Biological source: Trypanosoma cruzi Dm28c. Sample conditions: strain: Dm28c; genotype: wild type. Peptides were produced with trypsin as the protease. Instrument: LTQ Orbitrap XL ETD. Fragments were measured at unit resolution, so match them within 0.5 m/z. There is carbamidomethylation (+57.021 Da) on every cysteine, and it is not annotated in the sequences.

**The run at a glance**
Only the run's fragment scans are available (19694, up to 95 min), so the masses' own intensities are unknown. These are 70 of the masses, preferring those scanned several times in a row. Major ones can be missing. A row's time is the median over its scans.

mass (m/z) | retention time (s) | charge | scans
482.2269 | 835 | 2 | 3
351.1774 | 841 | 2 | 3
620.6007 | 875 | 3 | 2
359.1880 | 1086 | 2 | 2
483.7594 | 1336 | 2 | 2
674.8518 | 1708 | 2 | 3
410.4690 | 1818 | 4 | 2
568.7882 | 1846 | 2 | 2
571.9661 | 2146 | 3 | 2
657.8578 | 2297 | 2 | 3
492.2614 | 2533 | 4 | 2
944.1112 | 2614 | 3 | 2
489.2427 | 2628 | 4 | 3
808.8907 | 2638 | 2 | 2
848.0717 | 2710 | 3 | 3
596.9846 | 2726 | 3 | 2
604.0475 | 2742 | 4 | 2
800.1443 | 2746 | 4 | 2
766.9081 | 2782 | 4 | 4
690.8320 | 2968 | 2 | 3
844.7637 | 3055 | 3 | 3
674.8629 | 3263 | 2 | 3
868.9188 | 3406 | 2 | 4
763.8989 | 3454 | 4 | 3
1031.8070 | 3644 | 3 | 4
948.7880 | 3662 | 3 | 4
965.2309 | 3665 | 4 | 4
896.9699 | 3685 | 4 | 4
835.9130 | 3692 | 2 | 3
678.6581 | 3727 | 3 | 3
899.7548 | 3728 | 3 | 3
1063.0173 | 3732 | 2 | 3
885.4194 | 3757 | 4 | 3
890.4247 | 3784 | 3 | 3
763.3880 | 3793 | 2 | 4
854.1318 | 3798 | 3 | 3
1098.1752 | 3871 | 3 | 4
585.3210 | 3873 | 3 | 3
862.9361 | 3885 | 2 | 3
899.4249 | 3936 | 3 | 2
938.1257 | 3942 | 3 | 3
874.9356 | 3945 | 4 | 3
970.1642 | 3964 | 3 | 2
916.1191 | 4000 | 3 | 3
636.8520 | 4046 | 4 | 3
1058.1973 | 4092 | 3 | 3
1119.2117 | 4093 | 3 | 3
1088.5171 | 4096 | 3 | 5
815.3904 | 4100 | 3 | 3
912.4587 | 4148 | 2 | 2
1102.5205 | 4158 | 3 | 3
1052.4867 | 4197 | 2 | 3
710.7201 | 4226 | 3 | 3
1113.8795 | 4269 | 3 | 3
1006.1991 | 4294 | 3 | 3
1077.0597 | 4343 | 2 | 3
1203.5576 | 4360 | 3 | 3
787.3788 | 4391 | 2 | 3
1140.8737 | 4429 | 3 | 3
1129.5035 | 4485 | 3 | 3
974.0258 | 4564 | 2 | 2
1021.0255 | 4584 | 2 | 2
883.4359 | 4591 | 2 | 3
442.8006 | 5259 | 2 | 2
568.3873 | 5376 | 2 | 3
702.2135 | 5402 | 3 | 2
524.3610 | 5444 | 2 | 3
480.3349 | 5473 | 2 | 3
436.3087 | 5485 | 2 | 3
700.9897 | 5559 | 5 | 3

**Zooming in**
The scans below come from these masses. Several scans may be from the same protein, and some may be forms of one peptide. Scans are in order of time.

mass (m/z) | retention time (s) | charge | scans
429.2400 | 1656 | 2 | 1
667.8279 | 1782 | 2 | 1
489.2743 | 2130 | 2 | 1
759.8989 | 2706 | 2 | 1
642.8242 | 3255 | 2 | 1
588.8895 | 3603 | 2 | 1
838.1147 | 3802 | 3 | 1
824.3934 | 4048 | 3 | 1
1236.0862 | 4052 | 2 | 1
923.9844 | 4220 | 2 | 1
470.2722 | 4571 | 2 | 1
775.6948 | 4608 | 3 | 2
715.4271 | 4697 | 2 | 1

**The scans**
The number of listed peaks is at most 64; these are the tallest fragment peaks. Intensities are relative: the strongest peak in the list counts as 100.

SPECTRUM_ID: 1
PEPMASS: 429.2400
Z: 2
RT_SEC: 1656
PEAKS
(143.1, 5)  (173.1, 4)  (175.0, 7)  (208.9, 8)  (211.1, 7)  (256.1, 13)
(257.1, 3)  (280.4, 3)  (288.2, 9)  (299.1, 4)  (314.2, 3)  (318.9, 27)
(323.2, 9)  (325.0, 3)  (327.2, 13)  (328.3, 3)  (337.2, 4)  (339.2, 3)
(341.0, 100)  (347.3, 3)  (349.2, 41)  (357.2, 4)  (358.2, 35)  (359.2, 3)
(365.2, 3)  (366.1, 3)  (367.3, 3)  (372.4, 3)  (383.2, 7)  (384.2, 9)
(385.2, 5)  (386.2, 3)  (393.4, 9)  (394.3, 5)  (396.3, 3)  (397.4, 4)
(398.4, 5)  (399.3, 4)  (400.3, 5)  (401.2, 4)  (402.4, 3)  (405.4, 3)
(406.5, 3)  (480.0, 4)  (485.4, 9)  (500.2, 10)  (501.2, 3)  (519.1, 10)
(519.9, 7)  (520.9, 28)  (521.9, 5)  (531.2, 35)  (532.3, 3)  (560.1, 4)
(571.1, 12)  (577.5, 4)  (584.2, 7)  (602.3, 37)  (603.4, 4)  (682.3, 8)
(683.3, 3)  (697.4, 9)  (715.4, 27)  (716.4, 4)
Leading candidate: AALATPEGK
ID confidence: 98%
Lower-ranked matches: none close
Fragment annotation:
531.2 → y5
602.3 → y6
715.4 → y7
358.2 → y7²⁺
143.1 → b2
256.1 → b3
327.2 → b4
584.2 → y6-H2O
697.4 → y7-H2O
349.2 → y7-H2O²⁺
532.3 → y5 13C
603.4 → y6 13C
716.4 → y7 13C

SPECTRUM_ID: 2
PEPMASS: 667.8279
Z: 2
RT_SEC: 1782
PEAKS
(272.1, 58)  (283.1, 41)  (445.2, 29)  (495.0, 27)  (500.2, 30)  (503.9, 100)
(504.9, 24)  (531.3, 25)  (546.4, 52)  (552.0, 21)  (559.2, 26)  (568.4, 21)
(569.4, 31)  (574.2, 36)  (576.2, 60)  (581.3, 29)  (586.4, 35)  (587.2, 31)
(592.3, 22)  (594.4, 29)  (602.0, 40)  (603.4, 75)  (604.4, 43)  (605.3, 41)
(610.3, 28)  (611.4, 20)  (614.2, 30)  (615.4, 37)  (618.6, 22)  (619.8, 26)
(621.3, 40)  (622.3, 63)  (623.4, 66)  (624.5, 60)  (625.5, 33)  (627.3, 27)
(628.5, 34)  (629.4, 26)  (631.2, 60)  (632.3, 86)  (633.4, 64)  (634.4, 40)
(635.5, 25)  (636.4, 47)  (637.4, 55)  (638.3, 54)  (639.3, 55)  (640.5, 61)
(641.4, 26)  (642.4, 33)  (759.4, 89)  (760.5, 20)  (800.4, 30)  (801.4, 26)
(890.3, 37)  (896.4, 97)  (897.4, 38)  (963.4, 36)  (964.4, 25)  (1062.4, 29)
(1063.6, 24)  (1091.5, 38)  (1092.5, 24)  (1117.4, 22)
Leading candidate: YFQHNAELNAK
ID confidence: 99%
Lower-ranked matches: none close
Fragment annotation:
445.2 → y4
574.2 → y5
759.4 → y7
896.4 → y8
586.4 → y10²⁺
576.2 → b4
890.3 → b7
1117.4 → b9
627.3 → y6-H2O
559.2 → b4-NH3
283.1 → a2
760.5 → y7 13C
897.4 → y8 13C

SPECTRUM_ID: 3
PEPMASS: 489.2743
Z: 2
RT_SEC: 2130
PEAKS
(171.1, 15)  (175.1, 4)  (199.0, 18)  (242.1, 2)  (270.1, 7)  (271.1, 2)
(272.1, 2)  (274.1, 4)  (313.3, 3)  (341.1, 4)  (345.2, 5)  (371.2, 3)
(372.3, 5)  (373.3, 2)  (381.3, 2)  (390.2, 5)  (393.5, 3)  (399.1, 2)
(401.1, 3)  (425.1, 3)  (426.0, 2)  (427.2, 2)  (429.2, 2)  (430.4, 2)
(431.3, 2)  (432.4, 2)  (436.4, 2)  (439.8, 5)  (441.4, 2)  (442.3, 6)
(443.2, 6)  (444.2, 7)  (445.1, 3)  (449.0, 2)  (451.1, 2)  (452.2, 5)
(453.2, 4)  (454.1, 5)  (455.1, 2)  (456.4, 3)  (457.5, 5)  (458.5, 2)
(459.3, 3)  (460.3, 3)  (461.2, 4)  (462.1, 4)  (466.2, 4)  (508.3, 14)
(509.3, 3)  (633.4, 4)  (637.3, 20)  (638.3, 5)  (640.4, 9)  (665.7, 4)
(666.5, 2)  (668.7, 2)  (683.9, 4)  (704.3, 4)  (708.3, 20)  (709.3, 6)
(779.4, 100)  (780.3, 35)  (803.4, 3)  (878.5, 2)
Leading candidate: VVAAEYAVR
ID confidence: 99%
Lower-ranked matches: none close
Fragment annotation:
175.1 → y1
274.1 → y2
345.2 → y3
508.3 → y4
637.3 → y5
708.3 → y6
779.4 → y7
878.5 → y8
199.0 → b2
270.1 → b3
341.1 → b4
633.4 → b6
704.3 → b7
803.4 → b8
452.2 → b5-H2O
171.1 → a2
242.1 → a3
509.3 → y4 13C
638.3 → y5 13C
709.3 → y6 13C
780.3 → y7 13C

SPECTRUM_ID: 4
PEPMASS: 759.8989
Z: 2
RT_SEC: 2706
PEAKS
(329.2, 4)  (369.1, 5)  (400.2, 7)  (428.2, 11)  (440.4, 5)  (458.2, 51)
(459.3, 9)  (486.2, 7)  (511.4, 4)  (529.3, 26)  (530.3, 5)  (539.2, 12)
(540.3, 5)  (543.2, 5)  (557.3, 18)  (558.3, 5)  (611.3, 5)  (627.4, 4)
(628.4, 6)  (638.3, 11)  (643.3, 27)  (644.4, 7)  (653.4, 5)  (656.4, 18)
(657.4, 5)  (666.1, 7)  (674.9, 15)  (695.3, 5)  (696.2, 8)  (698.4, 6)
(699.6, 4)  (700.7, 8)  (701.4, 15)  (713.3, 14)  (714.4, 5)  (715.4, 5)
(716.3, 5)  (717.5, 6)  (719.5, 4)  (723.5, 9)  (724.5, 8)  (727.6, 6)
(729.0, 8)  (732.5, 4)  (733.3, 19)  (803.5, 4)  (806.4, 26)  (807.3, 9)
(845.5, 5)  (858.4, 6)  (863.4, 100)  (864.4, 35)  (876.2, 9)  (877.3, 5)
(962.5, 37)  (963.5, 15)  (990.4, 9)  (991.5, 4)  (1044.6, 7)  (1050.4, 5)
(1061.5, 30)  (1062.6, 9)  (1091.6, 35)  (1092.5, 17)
Leading candidate: none found

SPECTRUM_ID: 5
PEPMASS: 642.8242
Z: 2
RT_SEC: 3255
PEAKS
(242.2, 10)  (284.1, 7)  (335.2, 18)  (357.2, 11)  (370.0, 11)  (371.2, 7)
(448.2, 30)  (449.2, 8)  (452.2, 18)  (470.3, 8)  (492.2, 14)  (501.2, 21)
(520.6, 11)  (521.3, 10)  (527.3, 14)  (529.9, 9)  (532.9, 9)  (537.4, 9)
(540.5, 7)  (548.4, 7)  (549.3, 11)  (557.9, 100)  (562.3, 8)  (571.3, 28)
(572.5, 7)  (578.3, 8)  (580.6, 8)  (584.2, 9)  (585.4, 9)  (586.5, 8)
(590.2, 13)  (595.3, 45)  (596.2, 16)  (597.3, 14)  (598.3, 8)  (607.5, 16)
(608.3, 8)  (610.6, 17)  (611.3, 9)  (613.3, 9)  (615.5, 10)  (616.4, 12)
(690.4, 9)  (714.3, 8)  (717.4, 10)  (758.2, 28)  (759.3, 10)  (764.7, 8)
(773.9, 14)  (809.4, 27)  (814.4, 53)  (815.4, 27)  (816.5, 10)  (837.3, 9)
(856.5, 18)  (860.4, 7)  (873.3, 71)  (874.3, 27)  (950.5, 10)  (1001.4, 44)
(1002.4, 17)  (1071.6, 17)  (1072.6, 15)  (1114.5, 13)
Leading candidate: AVIQDYFICR
ID confidence: 99%
Lower-ranked matches: none close
Fragment annotation:
335.2 → y2
448.2 → y3
595.3 → y4
758.2 → y5
873.3 → y6
1001.4 → y7
501.2 → y7²⁺
1114.5 → y8
557.9 → y8²⁺
284.1 → b3
527.3 → b5
690.4 → b6
837.3 → b7
950.5 → b8
578.3 → y4-NH3
809.4 → a7
449.2 → y3 13C
596.2 → y4 13C
759.3 → y5 13C
874.3 → y6 13C
1002.4 → y7 13C

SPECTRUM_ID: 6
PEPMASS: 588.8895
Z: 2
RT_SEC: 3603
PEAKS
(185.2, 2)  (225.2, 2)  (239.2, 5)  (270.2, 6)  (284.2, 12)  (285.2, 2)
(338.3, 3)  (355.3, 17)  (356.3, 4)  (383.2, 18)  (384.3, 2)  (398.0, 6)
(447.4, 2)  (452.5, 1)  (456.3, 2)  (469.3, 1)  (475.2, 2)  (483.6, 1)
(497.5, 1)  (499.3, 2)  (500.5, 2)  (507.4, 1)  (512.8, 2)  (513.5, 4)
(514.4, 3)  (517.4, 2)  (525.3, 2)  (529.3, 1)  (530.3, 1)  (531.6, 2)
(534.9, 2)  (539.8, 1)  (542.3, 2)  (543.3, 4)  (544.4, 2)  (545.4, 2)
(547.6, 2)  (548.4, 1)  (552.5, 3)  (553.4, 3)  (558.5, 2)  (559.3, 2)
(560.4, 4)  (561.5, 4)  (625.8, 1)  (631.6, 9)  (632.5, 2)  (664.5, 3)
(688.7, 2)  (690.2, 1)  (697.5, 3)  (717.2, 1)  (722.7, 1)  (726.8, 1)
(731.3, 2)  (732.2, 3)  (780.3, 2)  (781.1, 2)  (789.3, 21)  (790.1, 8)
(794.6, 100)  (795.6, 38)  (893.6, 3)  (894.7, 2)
Leading candidate: IGLVPIAGPVLK
ID confidence: 90%
Lower-ranked matches: none close
Fragment annotation:
513.5 → y5
697.5 → y7
794.6 → y8
398.0 → y8²⁺
893.6 → y9
447.4 → y9²⁺
284.2 → b3
383.2 → b4
664.5 → b7
355.3 → a4
384.3 → b4 13C
795.6 → y8 13C
894.7 → y9 13C

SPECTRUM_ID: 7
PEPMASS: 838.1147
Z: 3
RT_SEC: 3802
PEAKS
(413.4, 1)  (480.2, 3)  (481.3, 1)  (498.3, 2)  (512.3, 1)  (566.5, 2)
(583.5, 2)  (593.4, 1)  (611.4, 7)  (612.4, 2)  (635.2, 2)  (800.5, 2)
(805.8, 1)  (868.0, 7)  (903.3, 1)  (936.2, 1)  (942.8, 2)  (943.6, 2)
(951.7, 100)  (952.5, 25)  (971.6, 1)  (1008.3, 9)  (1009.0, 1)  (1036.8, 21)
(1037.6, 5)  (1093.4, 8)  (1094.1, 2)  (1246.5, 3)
Leading candidate: EVVLGLPAPYNTDTVLASLHSTSK
ID confidence: 90%
Lower-ranked matches: none close
Fragment annotation:
943.6 → y9
951.7 → y18²⁺
1008.3 → y19²⁺
1036.8 → y20²⁺
1093.4 → y21²⁺
498.3 → b5
611.4 → b6
480.2 → b5-H2O
481.3 → b5-H2O 13C
612.4 → b6 13C

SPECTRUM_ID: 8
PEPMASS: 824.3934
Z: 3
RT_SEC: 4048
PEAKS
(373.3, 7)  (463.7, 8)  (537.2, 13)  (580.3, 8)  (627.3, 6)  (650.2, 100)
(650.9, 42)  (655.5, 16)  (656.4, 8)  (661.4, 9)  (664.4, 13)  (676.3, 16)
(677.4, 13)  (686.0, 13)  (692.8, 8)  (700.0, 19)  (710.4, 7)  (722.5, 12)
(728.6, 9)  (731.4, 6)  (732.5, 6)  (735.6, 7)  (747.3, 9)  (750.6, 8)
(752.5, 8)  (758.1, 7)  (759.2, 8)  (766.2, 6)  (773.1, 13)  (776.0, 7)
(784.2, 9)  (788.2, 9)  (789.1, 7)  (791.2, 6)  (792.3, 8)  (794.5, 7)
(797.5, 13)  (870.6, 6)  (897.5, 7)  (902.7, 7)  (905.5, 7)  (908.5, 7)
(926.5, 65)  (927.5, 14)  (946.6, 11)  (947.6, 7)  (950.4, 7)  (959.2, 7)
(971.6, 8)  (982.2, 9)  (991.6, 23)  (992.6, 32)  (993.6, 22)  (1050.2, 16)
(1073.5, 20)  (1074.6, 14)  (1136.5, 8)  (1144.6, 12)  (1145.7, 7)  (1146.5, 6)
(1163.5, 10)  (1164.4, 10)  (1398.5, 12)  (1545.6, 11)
Leading candidate: GFSCQPVEGAMYAFPTIELPEK
ID confidence: 90%
Lower-ranked matches: none close
Fragment annotation:
373.3 → y3
926.5 → y8
463.7 → y8²⁺
1073.5 → y9
537.2 → y9²⁺
1144.6 → y10
784.2 → y14²⁺
946.6 → y17²⁺
580.3 → b5
905.5 → b8
664.4 → b12²⁺
1398.5 → b13
700.0 → b13²⁺
1545.6 → b14
773.1 → b14²⁺
1050.2 → b19²⁺
1163.5 → b21²⁺
710.4 → y6-H2O
908.5 → y8-H2O
759.2 → b7-NH3
655.5 → b12-H2O²⁺
927.5 → y8 13C
1074.6 → y9 13C
1145.7 → y10 13C

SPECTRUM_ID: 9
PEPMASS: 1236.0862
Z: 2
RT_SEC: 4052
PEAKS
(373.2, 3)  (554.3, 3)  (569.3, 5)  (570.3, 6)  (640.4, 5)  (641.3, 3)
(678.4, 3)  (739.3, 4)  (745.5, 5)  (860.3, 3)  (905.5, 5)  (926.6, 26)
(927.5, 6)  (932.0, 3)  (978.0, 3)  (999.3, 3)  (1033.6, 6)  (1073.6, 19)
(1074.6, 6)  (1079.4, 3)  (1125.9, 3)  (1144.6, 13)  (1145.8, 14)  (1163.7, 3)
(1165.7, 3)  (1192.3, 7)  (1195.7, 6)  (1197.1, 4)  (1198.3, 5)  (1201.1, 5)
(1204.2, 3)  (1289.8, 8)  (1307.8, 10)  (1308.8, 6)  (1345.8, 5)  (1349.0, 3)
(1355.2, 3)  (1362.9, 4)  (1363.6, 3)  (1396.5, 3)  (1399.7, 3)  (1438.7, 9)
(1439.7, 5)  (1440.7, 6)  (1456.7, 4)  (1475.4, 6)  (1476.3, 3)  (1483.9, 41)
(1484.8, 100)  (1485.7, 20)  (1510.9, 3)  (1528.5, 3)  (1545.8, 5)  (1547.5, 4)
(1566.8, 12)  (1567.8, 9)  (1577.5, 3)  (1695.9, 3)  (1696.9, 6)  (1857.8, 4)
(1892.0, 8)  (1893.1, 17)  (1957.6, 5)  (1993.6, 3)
Same neutral mass as scan 8, in a different charge state and at about the same time. Recurring here: that scan's b8, b14, y3, y8, y9 and y10.
Leading candidate: GFSCQPVEGAMYAFPTIELPEK
ID confidence: 90%
Lower-ranked matches: none close
Fragment annotation:
373.2 → y3
926.6 → y8
1073.6 → y9
1144.6 → y10
1307.8 → y11
1438.7 → y12
1566.8 → y14
1695.9 → y15
1892.0 → y17
905.5 → b8
1033.6 → b10
1545.8 → b14
1289.8 → y11-H2O
927.5 → y8 13C
1074.6 → y9 13C
1308.8 → y11 13C
1439.7 → y12 13C
1567.8 → y14 13C

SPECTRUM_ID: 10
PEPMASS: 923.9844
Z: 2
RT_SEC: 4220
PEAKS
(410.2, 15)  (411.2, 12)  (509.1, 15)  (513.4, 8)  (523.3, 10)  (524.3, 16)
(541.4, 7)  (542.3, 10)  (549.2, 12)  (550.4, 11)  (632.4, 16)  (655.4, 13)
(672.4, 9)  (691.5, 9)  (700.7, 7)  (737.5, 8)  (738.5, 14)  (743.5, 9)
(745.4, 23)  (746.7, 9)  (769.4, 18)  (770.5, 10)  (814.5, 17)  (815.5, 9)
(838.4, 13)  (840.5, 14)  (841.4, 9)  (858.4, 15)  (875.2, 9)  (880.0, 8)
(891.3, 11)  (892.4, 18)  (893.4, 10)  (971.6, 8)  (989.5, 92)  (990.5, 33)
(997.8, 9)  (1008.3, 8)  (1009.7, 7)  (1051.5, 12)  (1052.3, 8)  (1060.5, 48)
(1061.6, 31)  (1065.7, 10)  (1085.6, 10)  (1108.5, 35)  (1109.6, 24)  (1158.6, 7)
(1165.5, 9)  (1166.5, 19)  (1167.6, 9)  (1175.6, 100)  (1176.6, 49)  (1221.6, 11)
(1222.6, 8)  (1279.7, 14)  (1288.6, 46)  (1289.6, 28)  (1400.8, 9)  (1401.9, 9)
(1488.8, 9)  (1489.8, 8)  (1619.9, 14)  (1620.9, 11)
Leading candidate: QVMSLIDAPFLLENEK
ID confidence: 99%
Lower-ranked matches: none close
Fragment annotation:
632.4 → y5
745.4 → y6
892.4 → y7
989.5 → y8
1060.5 → y9
1175.6 → y10
1288.6 → y11
1401.9 → y12
1488.8 → y13
1619.9 → y14
672.4 → b6
858.4 → b8
971.6 → y8-H2O
1158.6 → y10-NH3
541.4 → b5-H2O
542.3 → b5-NH3
655.4 → b6-NH3
769.4 → b7-H2O
840.5 → b8-H2O
1085.6 → b10-NH3
770.5 → b7-H2O 13C
893.4 → y7 13C
990.5 → y8 13C
1061.6 → y9 13C
1176.6 → y10 13C
1289.6 → y11 13C
1489.8 → y13 13C
1620.9 → y14 13C

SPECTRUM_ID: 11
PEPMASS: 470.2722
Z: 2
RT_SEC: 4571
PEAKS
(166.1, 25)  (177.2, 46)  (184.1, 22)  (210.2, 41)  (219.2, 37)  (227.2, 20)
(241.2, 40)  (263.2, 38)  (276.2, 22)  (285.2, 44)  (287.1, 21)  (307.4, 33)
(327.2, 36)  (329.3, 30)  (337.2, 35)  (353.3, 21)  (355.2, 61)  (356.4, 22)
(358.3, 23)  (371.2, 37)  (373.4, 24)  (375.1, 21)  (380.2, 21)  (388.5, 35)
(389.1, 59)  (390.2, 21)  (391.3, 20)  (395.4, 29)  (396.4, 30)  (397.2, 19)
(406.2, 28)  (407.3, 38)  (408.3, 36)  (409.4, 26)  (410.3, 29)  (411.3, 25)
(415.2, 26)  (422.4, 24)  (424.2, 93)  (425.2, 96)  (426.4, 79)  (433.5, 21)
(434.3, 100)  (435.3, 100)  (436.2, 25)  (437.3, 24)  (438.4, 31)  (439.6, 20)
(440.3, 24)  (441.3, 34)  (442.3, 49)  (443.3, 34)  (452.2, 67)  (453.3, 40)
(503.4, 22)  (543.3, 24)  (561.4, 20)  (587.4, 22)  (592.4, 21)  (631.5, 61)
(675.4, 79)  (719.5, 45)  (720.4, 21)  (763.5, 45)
Leading candidate: unknown

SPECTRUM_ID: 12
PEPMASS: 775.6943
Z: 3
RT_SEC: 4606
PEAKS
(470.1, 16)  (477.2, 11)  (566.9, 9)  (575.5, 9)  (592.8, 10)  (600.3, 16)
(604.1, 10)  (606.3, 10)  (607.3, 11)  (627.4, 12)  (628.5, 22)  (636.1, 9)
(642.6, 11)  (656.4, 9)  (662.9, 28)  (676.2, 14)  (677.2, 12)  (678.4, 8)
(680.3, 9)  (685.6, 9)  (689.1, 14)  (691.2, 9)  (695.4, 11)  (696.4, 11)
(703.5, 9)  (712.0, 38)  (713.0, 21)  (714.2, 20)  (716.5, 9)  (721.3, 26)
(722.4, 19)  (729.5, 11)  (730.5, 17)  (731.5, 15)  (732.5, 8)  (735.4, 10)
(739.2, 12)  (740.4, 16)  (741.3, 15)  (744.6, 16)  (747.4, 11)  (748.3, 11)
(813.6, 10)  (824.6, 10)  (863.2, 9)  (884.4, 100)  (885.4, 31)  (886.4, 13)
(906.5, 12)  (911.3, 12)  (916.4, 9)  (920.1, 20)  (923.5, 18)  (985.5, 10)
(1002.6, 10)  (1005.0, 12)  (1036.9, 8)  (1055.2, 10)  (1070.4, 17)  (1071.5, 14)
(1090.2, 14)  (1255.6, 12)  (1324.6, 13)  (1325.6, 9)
Leading candidate: DNWALNVEELASVYDECVAK
ID confidence: 99%
Lower-ranked matches: none close
Fragment annotation:
477.2 → y4
606.3 → y5
721.3 → y6
884.4 → y7
1070.4 → y9
920.1 → y16²⁺
600.3 → b5
592.8 → b10²⁺
1255.6 → b11
628.5 → b11²⁺
1005.0 → b17²⁺
1090.2 → b19²⁺
470.1 → b4-NH3
1324.6 → b12-H2O
885.4 → y7 13C
1325.6 → b12-H2O 13C

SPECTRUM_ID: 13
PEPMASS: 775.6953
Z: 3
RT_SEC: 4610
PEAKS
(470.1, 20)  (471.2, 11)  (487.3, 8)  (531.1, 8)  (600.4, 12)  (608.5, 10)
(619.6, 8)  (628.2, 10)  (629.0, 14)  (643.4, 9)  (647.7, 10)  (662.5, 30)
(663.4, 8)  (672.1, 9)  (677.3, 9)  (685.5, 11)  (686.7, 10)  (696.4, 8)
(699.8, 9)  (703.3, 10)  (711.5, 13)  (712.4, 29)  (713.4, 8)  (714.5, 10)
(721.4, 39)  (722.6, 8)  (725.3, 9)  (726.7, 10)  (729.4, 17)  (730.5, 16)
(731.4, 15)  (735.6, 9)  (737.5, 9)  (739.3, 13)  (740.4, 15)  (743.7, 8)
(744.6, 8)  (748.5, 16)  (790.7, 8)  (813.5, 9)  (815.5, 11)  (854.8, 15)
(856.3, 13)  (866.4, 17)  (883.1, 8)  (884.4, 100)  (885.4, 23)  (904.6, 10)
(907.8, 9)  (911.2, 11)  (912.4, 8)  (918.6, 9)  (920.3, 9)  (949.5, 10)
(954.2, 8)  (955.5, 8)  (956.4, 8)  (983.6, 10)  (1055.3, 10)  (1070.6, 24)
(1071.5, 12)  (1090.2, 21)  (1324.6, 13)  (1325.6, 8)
Same precursor as scan 12 and at about the same time. Recurring here: that scan's b5, b19²⁺, y6, y7, y9 and y16²⁺.
Leading candidate: DNWALNVEELASVYDECVAK
ID confidence: 99%
Lower-ranked matches: none close
Fragment annotation:
721.4 → y6
884.4 → y7
983.6 → y8
1070.6 → y9
920.3 → y16²⁺
955.5 → y17²⁺
487.3 → b4
600.4 → b5
714.5 → b6
813.5 → b7
672.1 → b12²⁺
1090.2 → b19²⁺
866.4 → y7-H2O
696.4 → b6-H2O
712.4 → b13-H2O²⁺
628.2 → b11²⁺ or y11²⁺
722.6 → y6 13C
885.4 → y7 13C

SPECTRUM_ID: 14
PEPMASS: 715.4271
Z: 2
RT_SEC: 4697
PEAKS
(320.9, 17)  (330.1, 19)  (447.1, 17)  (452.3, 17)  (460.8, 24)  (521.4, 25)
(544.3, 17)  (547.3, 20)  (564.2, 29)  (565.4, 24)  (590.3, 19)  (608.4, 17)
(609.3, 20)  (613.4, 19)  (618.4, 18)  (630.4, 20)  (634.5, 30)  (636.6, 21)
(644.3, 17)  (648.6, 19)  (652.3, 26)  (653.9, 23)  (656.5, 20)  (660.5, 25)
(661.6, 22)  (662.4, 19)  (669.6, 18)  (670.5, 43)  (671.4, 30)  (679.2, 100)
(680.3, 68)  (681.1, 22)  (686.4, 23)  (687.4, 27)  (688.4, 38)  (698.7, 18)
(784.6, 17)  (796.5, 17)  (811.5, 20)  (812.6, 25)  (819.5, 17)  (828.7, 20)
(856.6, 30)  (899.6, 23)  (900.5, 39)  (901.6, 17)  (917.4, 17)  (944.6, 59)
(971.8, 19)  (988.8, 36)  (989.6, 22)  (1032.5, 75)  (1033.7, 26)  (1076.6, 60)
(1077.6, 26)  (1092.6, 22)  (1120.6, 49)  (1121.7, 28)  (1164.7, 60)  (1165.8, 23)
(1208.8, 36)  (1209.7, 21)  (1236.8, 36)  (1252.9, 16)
Leading candidate: no confident match

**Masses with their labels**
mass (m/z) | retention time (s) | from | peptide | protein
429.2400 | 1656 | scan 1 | AALATPEGK | Alanine aminotransferase (V5BJS7)
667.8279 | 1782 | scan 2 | YFQHNAELNAK | Alanine aminotransferase (V5BJS7)
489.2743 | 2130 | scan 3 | VVAAEYAVR | Alanine aminotransferase (V5BJS7)
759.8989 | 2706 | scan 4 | not assigned | -
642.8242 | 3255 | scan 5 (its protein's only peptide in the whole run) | AVIQDYFICR | Uncharacterized protein (V5BPN5) (rests on one peptide)
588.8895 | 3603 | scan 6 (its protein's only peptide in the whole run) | IGLVPIAGPVLK | Plastid-encoded RNA polymerase subunit alpha (V5BBX7) (rests on one peptide)
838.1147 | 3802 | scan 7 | EVVLGLPAPYNTDTVLASLHSTSK | Alanine aminotransferase (V5BJS7)
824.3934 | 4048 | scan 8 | GFSCQPVEGAMYAFPTIELPEK | Alanine aminotransferase (V5BJS7)
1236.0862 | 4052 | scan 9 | GFSCQPVEGAMYAFPTIELPEK | Alanine aminotransferase (V5BJS7)
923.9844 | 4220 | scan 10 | QVMSLIDAPFLLENEK | Alanine aminotransferase (V5BJS7)
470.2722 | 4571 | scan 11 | not assigned | -
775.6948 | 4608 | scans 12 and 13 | DNWALNVEELASVYDECVAK | Alanine aminotransferase (V5BJS7)
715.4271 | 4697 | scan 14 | not assigned | -

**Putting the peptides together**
- Scans 1, 2, 3, 7, 8, 9, 10, 12 and 13: 7 peptides of Alanine aminotransferase (TCDM_05026, V5BJS7). These scans cover residues 21-29, 41-49, 78-93, 208-227, 289-312 and 400-432 of its 500 residues.